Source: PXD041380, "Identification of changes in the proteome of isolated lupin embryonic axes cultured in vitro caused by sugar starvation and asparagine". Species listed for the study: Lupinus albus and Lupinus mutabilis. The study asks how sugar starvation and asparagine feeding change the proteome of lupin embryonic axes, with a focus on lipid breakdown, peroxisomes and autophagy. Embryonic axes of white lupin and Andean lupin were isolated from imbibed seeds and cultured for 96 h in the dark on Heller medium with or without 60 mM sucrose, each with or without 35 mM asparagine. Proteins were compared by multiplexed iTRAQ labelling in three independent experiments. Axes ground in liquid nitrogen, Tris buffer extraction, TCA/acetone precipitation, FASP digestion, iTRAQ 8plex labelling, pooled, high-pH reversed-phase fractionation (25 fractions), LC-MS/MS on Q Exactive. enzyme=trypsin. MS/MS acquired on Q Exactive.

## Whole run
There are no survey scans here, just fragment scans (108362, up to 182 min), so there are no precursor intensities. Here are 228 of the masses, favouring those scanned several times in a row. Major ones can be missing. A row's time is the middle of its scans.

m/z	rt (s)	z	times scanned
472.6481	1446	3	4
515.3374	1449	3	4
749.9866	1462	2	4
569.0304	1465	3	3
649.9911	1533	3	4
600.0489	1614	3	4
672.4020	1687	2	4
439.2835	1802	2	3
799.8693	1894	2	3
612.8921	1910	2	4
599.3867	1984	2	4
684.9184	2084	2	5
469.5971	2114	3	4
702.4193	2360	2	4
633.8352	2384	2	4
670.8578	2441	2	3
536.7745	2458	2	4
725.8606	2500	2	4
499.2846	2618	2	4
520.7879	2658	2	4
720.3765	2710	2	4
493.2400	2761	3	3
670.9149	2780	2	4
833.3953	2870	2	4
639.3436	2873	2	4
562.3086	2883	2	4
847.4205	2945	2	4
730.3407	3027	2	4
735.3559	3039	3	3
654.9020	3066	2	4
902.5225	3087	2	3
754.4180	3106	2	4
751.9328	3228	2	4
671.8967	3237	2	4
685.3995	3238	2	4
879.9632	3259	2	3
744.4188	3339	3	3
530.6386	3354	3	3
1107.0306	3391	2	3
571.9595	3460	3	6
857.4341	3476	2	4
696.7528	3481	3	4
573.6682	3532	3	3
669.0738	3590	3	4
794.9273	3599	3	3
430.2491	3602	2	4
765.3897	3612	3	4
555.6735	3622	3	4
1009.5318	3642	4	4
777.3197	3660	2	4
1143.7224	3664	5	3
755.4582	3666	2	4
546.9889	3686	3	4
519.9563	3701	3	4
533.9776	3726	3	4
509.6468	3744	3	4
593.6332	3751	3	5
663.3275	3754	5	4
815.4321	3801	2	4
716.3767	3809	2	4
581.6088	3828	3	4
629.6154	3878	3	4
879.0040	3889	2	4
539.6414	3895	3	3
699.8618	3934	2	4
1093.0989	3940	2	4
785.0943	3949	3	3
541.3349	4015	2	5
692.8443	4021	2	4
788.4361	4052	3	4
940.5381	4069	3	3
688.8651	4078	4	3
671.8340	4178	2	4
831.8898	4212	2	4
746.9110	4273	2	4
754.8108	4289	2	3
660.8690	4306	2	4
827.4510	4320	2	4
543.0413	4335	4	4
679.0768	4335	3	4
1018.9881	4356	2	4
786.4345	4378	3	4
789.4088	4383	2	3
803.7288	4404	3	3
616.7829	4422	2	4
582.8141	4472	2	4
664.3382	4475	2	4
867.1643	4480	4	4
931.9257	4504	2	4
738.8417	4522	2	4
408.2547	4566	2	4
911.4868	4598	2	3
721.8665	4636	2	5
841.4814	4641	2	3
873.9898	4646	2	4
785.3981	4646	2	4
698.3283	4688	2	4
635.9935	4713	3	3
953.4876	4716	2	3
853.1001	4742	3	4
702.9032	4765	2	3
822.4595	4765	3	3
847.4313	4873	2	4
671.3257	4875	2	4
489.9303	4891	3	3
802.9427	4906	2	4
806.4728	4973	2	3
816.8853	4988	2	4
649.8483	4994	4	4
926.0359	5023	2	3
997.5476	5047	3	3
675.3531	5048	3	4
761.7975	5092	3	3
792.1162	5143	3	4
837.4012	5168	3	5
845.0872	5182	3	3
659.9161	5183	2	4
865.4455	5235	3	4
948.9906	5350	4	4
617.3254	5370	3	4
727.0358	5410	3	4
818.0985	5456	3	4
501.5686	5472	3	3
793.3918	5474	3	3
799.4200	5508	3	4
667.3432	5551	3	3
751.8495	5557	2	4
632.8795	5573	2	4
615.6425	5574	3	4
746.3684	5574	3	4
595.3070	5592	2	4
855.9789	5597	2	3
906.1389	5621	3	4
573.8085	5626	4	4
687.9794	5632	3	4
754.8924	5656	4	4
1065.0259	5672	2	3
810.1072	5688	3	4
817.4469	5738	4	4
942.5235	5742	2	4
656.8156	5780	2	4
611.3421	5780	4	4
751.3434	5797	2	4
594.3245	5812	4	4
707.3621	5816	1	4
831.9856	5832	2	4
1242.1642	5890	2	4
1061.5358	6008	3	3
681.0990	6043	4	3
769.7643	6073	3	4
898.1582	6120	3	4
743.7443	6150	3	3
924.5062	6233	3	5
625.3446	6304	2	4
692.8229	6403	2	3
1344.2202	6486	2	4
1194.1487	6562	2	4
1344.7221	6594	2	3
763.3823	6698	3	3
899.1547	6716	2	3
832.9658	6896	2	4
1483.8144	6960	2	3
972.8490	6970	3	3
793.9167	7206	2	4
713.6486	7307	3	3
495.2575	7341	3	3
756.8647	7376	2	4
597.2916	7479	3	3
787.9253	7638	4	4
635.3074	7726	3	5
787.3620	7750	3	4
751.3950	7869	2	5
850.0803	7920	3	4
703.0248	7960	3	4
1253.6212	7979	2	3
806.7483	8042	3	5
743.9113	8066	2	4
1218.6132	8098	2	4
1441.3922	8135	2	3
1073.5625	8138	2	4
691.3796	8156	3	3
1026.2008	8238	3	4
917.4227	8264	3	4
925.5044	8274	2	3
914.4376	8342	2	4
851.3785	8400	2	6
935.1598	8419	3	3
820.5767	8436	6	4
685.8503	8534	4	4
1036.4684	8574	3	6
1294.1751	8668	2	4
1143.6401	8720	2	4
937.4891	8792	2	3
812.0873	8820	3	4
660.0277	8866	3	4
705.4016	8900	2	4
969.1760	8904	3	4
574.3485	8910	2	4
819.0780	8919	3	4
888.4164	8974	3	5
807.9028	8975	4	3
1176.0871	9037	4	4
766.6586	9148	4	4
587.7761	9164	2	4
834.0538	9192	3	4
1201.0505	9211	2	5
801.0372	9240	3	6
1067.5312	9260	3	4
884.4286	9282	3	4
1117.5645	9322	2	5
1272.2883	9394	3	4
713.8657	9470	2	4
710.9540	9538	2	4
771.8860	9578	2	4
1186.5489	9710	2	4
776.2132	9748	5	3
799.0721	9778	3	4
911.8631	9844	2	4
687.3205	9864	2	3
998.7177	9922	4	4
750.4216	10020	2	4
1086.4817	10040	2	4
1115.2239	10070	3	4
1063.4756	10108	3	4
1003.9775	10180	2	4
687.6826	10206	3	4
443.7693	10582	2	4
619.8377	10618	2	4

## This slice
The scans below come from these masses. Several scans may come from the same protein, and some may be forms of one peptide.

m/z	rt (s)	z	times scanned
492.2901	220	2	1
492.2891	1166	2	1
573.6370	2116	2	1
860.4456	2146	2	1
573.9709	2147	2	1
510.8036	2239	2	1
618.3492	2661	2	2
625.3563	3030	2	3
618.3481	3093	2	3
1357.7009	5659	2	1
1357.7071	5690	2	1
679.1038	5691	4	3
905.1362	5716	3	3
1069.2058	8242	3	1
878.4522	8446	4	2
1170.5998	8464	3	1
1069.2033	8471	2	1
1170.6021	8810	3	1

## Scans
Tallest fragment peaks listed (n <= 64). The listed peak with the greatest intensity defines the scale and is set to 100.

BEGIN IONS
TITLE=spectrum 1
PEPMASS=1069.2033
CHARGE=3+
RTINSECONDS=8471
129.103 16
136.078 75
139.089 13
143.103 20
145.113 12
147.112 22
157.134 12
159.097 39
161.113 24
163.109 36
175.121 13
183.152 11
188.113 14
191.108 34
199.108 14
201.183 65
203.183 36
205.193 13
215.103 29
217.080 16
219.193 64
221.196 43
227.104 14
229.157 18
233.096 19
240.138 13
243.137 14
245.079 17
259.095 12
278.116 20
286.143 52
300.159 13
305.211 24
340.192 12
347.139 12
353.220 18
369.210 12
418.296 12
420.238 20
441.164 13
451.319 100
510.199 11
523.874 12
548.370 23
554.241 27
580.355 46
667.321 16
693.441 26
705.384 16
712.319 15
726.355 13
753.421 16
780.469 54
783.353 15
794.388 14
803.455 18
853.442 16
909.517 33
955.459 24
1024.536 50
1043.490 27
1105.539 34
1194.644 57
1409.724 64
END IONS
Candidate: VDAIDEASLEYNYSIIGGTGLDESLEK(+304.21)
ID confidence: high
Competing matches: none
Fragment assignments:
ion	m/z
Y immonium	136.078
b(2)	215.103
b(3)	286.143
cleaved tag	305.211
y(1)	451.319
y(2)	580.355
y(3)	693.441
y(11)++	705.384
y(4)	780.469
b(8)-H2O	783.353
y(5)	909.517
y(6)	1024.536
b(10)	1043.490
y(8)	1194.644
y(11)	1409.724

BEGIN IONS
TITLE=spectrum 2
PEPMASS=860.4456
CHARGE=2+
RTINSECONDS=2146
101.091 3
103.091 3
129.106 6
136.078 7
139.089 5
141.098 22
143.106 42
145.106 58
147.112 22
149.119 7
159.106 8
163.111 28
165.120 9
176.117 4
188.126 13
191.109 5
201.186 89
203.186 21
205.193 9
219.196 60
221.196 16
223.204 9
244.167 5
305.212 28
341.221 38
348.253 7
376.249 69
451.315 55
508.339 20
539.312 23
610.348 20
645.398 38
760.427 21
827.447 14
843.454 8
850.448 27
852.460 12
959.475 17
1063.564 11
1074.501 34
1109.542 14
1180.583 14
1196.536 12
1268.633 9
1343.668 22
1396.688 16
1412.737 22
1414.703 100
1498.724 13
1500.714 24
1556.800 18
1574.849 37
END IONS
Candidate: (+304.21)-AYASFDDHGK(+304.21) selected as M+1
ID confidence: high
Competing matches: none
Fragment assignments:
ion	m/z
Y immonium	136.078
cleaved tag	305.212
a(1)	348.253
b(1)	376.249
y(1)	451.315
y(2)	508.339
b(2)	539.312
b(3)	610.348
y(3)	645.398
y(4)	760.427
b(6)	959.475
b(7)	1074.501
y(7)	1109.542
y(8)	1180.583
y(9)	1343.668

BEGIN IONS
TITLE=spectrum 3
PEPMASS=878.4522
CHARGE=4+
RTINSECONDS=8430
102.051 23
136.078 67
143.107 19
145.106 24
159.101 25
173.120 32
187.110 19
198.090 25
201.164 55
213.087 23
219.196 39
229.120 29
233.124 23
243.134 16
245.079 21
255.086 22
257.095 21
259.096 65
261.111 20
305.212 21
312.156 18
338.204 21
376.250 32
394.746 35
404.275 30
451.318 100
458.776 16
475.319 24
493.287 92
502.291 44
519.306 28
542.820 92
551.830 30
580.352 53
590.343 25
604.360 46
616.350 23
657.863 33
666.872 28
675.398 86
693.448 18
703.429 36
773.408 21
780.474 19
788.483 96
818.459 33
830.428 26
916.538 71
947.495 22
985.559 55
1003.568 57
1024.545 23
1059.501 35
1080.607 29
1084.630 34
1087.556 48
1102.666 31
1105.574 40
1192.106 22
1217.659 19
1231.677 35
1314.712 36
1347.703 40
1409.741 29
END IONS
Candidate: (+304.21)-VDAIDEASLEYN(+0.98)YSIIGGTGLDESLEK(+304.21)
ID confidence: low
Competing matches: (+304.21)-VDAIDEASLEYNYSIIGGTGLDESLEK(+304.21) selected as M+1, low
Fragment assignments for the first candidate:
ion	m/z
Y immonium	136.078
cleaved tag	305.212
b(1)	404.275
y(1)	451.318
b(2)	519.306
y(2)	580.352
b(3)	590.343
y(3)	693.448
b(4)	703.429
y(4)	780.474
b(5)	818.459
b(6)	947.495
y(6)	1024.545
b(8)-H2O	1087.556
b(8)	1105.574
b(10)	1347.703
y(11)	1409.741

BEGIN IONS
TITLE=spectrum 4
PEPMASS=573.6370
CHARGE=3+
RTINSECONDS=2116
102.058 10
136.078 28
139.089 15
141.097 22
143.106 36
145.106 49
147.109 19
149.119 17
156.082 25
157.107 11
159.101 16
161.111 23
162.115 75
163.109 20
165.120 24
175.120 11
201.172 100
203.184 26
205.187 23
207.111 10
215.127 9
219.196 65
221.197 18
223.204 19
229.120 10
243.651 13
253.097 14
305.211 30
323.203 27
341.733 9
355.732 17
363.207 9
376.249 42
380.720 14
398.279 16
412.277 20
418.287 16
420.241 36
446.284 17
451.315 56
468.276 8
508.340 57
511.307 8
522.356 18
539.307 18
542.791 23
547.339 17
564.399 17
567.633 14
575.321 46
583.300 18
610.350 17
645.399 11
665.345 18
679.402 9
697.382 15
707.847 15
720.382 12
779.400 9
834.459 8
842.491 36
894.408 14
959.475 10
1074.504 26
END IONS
Candidate: (+304.21)-AYASFDDHGK(+304.21)
ID confidence: very high
Competing matches: none
Fragment assignments:
ion	m/z
cleaved tag	305.211
y(3)++	323.203
b(1)	376.249
y(4)++	380.720
y(1)	451.315
y(2)	508.340
b(2)	539.307
parent-H2O+++	567.633
b(3)	610.350
y(3)	645.399
b(4)	697.382
b(6)	959.475
b(7)	1074.504

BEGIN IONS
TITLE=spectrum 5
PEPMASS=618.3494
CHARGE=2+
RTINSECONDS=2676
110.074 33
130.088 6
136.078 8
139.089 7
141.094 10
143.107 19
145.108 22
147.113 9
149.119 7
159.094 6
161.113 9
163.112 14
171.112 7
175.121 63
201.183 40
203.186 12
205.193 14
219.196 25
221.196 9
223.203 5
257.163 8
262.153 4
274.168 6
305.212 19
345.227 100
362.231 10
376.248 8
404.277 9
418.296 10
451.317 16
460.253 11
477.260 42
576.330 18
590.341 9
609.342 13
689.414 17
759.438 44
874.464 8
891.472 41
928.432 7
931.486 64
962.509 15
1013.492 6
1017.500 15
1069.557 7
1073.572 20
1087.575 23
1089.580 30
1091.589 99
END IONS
Candidate: (+304.21)-GDVLSDAVR
ID confidence: very high
Competing matches: none
Fragment assignments:
ion	m/z
y(1)	175.121
y(2)-NH3	257.163
cleaved tag	305.212
y(3)	345.227
b(1)	362.231
y(4)	460.253
b(2)	477.260
b(3)	576.330
parent-H2O++	609.342
b(4)	689.414
y(7)	759.438
y(8)	874.464
b(6)	891.472
b(7)	962.509

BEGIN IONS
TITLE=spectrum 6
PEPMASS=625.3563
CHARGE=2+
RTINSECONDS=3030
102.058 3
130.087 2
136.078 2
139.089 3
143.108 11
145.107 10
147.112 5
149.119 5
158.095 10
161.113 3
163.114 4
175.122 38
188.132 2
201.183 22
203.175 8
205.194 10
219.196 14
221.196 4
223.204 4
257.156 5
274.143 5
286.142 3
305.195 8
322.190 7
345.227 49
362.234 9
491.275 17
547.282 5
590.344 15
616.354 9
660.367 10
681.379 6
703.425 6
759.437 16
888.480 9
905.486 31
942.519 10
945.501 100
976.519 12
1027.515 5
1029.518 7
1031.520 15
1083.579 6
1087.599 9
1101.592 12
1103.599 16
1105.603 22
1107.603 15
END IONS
Candidate: no confident match

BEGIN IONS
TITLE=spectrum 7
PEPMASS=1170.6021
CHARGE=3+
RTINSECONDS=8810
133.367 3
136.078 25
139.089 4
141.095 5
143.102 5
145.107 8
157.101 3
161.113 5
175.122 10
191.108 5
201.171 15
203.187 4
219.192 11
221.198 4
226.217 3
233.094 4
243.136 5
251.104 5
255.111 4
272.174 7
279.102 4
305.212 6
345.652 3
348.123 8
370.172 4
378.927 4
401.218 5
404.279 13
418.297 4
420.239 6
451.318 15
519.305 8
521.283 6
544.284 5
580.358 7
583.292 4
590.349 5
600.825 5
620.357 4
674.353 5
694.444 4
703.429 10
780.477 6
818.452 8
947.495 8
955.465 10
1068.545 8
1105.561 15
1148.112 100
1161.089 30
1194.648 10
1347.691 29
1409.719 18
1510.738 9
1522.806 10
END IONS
Relative to scan 1, the neutral mass is about 304.20 Da heavier. The peaks in common include that scan's y(1), y(2), y(4), y(8) and y(11). Shifted by that mass: scan 1's b(2) to 519.305, b(3) to 590.349, b(10) to 1347.691.
Candidate: (+304.21)-VDAIDEASLEYNYSIIGGTGLDESLEK(+304.21)
ID confidence: very high
Competing matches: none
Fragment assignments:
ion	m/z
Y immonium	136.078
cleaved tag	305.212
b(1)	404.279
y(1)	451.318
b(2)	519.305
y(2)	580.358
b(3)	590.349
b(4)	703.429
y(4)	780.477
b(5)	818.452
b(6)	947.495
b(8)	1105.561
y(8)	1194.648
b(10)	1347.691
y(11)	1409.719
b(11)	1510.738
y(12)	1522.806

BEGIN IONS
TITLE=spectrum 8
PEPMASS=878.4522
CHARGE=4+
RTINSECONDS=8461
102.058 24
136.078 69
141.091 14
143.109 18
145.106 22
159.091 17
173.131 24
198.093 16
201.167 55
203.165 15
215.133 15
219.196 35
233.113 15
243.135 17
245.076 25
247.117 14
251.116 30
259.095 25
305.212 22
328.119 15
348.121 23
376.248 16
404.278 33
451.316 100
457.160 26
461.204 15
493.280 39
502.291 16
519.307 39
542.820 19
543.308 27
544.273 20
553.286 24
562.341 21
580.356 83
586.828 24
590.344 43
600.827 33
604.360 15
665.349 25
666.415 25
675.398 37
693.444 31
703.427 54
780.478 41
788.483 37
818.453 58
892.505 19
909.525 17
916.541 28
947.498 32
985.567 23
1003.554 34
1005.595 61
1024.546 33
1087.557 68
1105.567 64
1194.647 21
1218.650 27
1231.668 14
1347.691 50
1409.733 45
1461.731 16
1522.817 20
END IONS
Candidate: (+304.21)-VDAIDEASLEYN(+0.98)YSIIGGTGLDESLEK(+304.21)
ID confidence: low
Competing matches: (+304.21)-VDAIDEASLEYNYSIIGGTGLDESLEK(+304.21) selected as M+1, low
Fragment assignments for the first candidate:
ion	m/z
Y immonium	136.078
int. LE	243.135
int. DE	245.076
cleaved tag	305.212
b(1)	404.278
y(1)	451.316
b(2)	519.307
y(2)	580.356
b(3)	590.344
y(3)	693.444
b(4)	703.427
y(4)	780.478
b(5)	818.453
y(5)	909.525
b(6)	947.498
y(6)	1024.546
b(8)-H2O	1087.557
b(8)	1105.567
y(8)	1194.647
b(9)	1218.650
b(10)	1347.691
y(11)	1409.733
y(12)	1522.817

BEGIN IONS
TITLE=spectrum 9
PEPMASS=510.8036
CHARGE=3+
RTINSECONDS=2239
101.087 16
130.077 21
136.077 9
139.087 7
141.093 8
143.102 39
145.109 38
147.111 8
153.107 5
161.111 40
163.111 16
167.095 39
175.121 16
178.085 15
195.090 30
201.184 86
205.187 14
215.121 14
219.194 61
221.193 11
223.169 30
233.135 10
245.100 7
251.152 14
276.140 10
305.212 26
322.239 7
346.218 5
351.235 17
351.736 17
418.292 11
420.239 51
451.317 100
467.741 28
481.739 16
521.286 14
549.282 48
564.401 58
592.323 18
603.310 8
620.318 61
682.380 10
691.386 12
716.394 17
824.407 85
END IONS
Candidate: no confident match

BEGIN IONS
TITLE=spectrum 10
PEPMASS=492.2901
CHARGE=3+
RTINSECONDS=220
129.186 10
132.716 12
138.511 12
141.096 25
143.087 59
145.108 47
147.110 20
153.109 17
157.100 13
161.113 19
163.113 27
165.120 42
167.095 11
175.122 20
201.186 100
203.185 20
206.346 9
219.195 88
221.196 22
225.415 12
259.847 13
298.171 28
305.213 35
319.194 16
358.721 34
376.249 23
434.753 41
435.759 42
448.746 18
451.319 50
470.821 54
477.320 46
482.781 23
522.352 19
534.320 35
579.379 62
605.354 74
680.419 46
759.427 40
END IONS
Candidate: (+304.21)-ATGAPGHGAK(+304.21)
ID confidence: very high
Competing matches: none
Fragment assignments:
ion	m/z
cleaved tag	305.213
y(4)++	358.721
b(1)	376.249
y(6)++	435.759
b(7)++	448.746
y(1)	451.319
y(2)	522.352
b(3)	534.320
y(3)	579.379
b(4)	605.354
b(6)	759.427

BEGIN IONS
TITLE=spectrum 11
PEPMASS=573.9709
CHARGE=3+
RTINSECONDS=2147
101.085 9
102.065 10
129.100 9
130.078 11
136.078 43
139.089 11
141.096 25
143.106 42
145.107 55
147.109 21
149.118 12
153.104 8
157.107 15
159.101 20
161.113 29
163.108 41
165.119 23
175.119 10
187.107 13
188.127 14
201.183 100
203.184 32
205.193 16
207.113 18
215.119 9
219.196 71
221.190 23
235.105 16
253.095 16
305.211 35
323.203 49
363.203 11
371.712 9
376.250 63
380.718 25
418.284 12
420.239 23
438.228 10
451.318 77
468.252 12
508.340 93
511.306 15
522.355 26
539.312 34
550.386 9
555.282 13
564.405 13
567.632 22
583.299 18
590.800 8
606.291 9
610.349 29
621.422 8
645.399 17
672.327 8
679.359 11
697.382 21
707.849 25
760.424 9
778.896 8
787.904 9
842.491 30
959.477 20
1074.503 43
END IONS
Candidate: (+304.21)-AYASFDDHGK(+304.21) selected as M+1
ID confidence: very high
Competing matches: none
Fragment assignments:
ion	m/z
Y immonium	136.078
cleaved tag	305.211
y(3)++	323.203
y(4)-H2O++	371.712
b(1)	376.250
y(4)++	380.718
y(5)++	438.228
y(1)	451.318
y(2)	508.340
b(2)	539.312
y(7)++	555.282
parent-H2O+++	567.632
y(8)++	590.800
b(8)++	606.291
b(3)	610.349
y(3)	645.399
y(9)++	672.327
b(4)	697.382
y(4)	760.424
b(6)	959.477
b(7)	1074.503

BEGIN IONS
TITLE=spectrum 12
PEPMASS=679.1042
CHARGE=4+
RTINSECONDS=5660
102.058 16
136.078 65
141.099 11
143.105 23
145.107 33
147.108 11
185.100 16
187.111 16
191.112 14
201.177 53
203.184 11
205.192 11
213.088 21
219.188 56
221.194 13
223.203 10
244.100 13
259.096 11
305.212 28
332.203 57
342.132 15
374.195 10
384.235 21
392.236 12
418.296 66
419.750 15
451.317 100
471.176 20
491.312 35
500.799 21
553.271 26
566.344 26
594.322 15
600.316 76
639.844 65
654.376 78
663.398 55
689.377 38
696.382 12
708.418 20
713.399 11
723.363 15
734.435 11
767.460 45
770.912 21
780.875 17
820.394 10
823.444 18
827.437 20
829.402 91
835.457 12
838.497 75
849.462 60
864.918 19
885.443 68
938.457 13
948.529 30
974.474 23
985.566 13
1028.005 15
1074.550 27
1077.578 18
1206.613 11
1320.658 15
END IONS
Candidate: (+304.21)-SVYLAFAPDEEIGGHDGAEK(+304.21)
ID confidence: very high
Competing matches: none
Fragment assignments:
ion	m/z
cleaved tag	305.212
int. PDE	342.132
y(1)	451.317
int. PDEE	471.176
b(2)	491.312
y(13)+++	553.271
y(9)++	594.322
b(3)	654.376
y(4)	708.418
y(11)++	723.363
b(4)	767.460
y(12)++	780.875
y(13)-H2O++	820.394
y(5)	823.444
y(13)++	829.402
b(5)	838.497
y(14)++	864.918
y(15)++	938.457
b(6)	985.566
y(8)	1074.550

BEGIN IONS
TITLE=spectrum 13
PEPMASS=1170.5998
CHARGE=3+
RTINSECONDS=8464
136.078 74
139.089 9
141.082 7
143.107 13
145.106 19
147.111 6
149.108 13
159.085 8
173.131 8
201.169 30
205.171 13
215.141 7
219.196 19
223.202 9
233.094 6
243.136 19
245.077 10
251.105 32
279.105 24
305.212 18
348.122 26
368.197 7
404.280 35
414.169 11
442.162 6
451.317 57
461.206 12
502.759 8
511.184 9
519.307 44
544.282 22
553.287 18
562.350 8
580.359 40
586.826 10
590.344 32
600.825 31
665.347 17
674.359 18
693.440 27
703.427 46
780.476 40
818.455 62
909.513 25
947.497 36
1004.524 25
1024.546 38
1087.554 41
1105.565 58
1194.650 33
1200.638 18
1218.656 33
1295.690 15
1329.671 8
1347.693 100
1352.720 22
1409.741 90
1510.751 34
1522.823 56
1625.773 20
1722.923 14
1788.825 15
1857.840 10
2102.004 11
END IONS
The same precursor as scan 7, but 6 min earlier. Shared peaks include that scan's b(10), b(11), y(1), y(2), y(4), y(8), y(11) and y(12).
Candidate: (+304.21)-VDAIDEASLEYNYSIIGGTGLDESLEK(+304.21)
ID confidence: very high
Competing matches: none
Fragment assignments:
ion	m/z
int. DE	245.077
cleaved tag	305.212
b(1)	404.280
y(1)	451.317
b(2)	519.307
a(3)	562.350
y(2)	580.359
b(3)	590.344
y(3)	693.440
b(4)	703.427
y(4)	780.476
b(5)	818.455
y(5)	909.513
b(6)	947.497
y(6)	1024.546
b(8)-H2O	1087.554
b(8)	1105.565
y(8)	1194.650
b(9)-H2O	1200.638
b(9)	1218.656
y(9)	1295.690
b(10)-H2O	1329.671
b(10)	1347.693
y(10)	1352.720
y(11)	1409.741
b(11)	1510.751
y(12)	1522.823

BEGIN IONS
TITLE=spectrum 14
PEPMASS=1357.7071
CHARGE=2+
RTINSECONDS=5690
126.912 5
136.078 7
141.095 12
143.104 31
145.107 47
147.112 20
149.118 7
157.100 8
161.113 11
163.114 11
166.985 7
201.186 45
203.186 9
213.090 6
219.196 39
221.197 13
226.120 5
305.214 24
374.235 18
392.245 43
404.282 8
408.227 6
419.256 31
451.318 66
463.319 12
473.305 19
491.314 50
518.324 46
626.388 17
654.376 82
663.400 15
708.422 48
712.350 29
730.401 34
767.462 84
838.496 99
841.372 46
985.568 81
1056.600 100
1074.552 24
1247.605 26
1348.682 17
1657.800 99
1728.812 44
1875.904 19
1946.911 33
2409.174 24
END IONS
Candidate: (+304.21)-SVYLAFAPDEEIGGHDGAEK(+304.21) selected as M+1
ID confidence: very high
Competing matches: none
Fragment assignments:
ion	m/z
Y immonium	136.078
cleaved tag	305.214
b(1)	392.245
y(1)	451.318
a(2)	463.319
b(2)-H2O	473.305
b(2)	491.314
a(3)	626.388
b(3)	654.376
y(4)	708.422
b(4)	767.462
b(5)	838.496
b(6)	985.568
b(7)	1056.600
y(8)	1074.552
parent-NH3++	1348.682
y(13)	1657.800
y(15)	1875.904

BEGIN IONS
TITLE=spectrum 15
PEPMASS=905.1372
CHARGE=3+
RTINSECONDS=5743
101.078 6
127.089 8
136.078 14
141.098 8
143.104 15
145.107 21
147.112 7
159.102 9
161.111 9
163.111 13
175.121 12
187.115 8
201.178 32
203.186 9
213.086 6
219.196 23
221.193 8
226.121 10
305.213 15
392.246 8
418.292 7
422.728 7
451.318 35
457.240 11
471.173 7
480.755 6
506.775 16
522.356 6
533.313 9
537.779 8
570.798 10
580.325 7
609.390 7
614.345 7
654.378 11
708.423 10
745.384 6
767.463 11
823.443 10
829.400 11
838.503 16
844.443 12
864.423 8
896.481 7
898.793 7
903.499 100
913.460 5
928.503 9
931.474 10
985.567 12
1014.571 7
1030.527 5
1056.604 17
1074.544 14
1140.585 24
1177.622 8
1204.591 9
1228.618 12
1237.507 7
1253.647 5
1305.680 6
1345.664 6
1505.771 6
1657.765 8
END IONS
The same neutral mass as scan 12, in a different charge state. Shared peaks include scan 12's b(4), b(5), b(6), y(1), y(4), y(5), y(8) and y(13)++.
Candidate: (+304.21)-SVYLAFAPDEEIGGHDGAEK(+304.21)
ID confidence: very high
Competing matches: none
Fragment assignments:
ion	m/z
Y immonium	136.078
cleaved tag	305.213
b(1)	392.246
y(1)	451.318
int. PDEE	471.173
y(6)++	480.755
y(8)++	537.779
b(3)	654.378
y(4)	708.423
b(4)	767.463
y(5)	823.443
y(13)++	829.400
b(5)	838.503
b(6)	985.567
y(17)++	1030.527
b(7)	1056.604
y(8)	1074.544

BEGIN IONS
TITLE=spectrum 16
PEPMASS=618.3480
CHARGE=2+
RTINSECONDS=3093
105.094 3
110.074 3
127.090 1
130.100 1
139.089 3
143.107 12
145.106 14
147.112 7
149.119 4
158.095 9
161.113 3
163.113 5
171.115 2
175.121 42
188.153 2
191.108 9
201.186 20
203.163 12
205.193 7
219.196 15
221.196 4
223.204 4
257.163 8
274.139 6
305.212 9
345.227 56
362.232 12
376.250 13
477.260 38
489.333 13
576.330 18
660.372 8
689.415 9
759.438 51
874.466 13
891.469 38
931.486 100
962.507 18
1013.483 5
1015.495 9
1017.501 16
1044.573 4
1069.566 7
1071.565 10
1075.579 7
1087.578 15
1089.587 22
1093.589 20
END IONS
Same precursor as scan 5, but 7 min later. The peaks in common include scan 5's b(3), b(4), b(6), b(7), y(1), y(3), y(7) and y(8).
Candidate: (+304.21)-GDVLSDAVR
ID confidence: very high
Competing matches: none
Fragment assignments:
ion	m/z
y(1)-NH3	158.095
int. AV	171.115
y(1)	175.121
y(2)-NH3	257.163
cleaved tag	305.212
y(3)	345.227
b(1)	362.232
b(2)	477.260
b(3)	576.330
y(6)	660.372
b(4)	689.415
y(7)	759.438
y(8)	874.466
b(6)	891.469
b(7)	962.507

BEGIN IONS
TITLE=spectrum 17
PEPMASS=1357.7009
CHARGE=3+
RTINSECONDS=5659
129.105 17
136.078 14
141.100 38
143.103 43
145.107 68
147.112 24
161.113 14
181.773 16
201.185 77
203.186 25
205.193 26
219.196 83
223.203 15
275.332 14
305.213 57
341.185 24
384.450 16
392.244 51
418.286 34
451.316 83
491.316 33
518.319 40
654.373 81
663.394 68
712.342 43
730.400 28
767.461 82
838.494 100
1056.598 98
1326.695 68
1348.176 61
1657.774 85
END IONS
Candidate: (+304.21)-SVYLAFAPDEEIGGHDGAEK(+304.21)FAESEVFDK(+304.21) selected as M+1
ID confidence: high
Competing matches: none
Fragment assignments:
ion	m/z
cleaved tag	305.213
b(1)	392.244
y(1)	451.316
b(2)	491.316
b(3)	654.373
b(4)	767.461
b(5)	838.494
b(7)	1056.598

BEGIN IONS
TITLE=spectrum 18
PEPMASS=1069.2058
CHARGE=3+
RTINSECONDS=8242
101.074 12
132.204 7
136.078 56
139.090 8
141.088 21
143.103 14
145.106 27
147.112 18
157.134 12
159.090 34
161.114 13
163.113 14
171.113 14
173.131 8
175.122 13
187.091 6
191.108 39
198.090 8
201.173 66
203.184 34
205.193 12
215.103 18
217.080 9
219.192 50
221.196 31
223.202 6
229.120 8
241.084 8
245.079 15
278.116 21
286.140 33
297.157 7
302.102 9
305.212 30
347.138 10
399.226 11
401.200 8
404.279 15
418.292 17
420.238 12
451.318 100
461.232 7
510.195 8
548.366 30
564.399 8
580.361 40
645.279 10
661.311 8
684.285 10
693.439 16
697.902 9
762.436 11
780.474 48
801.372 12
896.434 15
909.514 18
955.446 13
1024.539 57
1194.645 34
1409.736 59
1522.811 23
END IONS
Same precursor as scan 1, but 4 min earlier. Shared peaks include scan 1's y(1), y(2), y(3), y(4), y(5), y(6), y(8) and y(11).
Candidate: VDAIDEASLEYNYSIIGGTGLDESLEK(+304.21)
ID confidence: very high
Competing matches: none
Fragment assignments:
ion	m/z
Y immonium	136.078
int. IG	171.113
b(2)	215.103
int. ES	217.080
int. ID	229.120
b(3)	286.140
cleaved tag	305.212
b(4)	399.226
int. EASL	401.200
y(1)	451.318
y(2)	580.361
y(3)	693.439
y(4)	780.474
b(8)	801.372
b(9)-H2O	896.434
y(5)	909.514
y(6)	1024.539
y(8)	1194.645
y(11)	1409.736
y(12)	1522.811

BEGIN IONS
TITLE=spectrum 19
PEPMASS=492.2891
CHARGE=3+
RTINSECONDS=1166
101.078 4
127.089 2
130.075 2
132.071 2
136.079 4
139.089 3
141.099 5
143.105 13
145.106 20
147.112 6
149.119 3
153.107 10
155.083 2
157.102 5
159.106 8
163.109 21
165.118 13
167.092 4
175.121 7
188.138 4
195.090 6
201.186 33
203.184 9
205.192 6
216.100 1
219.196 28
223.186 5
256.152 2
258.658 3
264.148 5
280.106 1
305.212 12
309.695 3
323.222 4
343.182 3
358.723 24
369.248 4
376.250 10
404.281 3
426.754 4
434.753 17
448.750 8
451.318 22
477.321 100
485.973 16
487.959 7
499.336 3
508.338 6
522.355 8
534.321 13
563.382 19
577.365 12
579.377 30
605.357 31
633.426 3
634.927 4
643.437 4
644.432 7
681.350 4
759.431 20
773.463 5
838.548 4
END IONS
The same precursor as scan 10, but 16 min later. Recurring here: that scan's b(3), b(4), b(6), b(7)++, y(1), y(2), y(3) and y(4)++.
Candidate: (+304.21)-ATGAPGHGAK(+304.21)
ID confidence: very high
Competing matches: none
Fragment assignments:
ion	m/z
cleaved tag	305.212
y(4)++	358.723
b(1)	376.250
b(7)++	448.750
y(1)	451.318
y(2)	522.355
b(3)	534.321
a(4)	577.365
y(3)	579.377
b(4)	605.357
b(6)	759.431
y(5)	773.463

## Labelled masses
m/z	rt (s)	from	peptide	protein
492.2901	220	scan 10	(+304.21)-ATGAPGHGAK(+304.21)	N-acyl-aliphatic-L-amino acid amidohydrolase (A0A6A4P909)
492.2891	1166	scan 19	(+304.21)-ATGAPGHGAK(+304.21)	N-acyl-aliphatic-L-amino acid amidohydrolase (A0A6A4P909)
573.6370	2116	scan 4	(+304.21)-AYASFDDHGK(+304.21)	N-acyl-aliphatic-L-amino acid amidohydrolase (A0A6A4P909)
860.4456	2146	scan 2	(+304.21)-AYASFDDHGK(+304.21) selected as M+1	N-acyl-aliphatic-L-amino acid amidohydrolase (A0A6A4P909)
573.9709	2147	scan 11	(+304.21)-AYASFDDHGK(+304.21) selected as M+1	N-acyl-aliphatic-L-amino acid amidohydrolase (A0A6A4P909)
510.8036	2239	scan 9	unassigned	-
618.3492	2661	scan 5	(+304.21)-GDVLSDAVR	Protein LlR18B (A0A6A5NCM4)
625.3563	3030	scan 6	unassigned	-
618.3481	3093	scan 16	(+304.21)-GDVLSDAVR	Protein LlR18B (A0A6A5NCM4)
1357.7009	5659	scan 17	(+304.21)-SVYLAFAPDEEIGGHDGAEK(+304.21)FAESEVFDK(+304.21) selected as M+1	N-acyl-aliphatic-L-amino acid amidohydrolase (A0A6A4P909)
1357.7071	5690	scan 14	(+304.21)-SVYLAFAPDEEIGGHDGAEK(+304.21) selected as M+1	N-acyl-aliphatic-L-amino acid amidohydrolase (A0A6A4P909)
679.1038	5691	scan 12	(+304.21)-SVYLAFAPDEEIGGHDGAEK(+304.21)	N-acyl-aliphatic-L-amino acid amidohydrolase (A0A6A4P909)
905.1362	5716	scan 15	(+304.21)-SVYLAFAPDEEIGGHDGAEK(+304.21)	N-acyl-aliphatic-L-amino acid amidohydrolase (A0A6A4P909)
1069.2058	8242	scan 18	VDAIDEASLEYNYSIIGGTGLDESLEK(+304.21)	Protein LlR18B (A0A6A5NCM4)
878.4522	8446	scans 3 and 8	(+304.21)-VDAIDEASLEYN(+0.98)YSIIGGTGLDESLEK(+304.21) (uncertain)	Protein LlR18B (A0A6A5NCM4)
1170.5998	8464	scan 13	(+304.21)-VDAIDEASLEYNYSIIGGTGLDESLEK(+304.21)	Protein LlR18B (A0A6A5NCM4)
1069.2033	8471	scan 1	VDAIDEASLEYNYSIIGGTGLDESLEK(+304.21)	Protein LlR18B (A0A6A5NCM4)
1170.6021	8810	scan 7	(+304.21)-VDAIDEASLEYNYSIIGGTGLDESLEK(+304.21)	Protein LlR18B (A0A6A5NCM4)

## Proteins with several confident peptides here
- Scans 1, 3, 5, 7, 8, 13, 16 and 18: 2 peptides of Protein LlR18B (Lalb_Chr20g0121081, A0A6A5NCM4, Lupinus albus). These scans cover residues 71-97 and 124-132 of its 156 residues.
- Scans 2, 4, 10, 11, 12, 14, 15, 17 and 19: 4 peptides of N-acyl-aliphatic-L-amino acid amidohydrolase (Lalb_Chr17g0337711, A0A6A4P909, Lupinus albus). These scans cover residues 154-182, 216-225 and 425-434 of its 442 residues.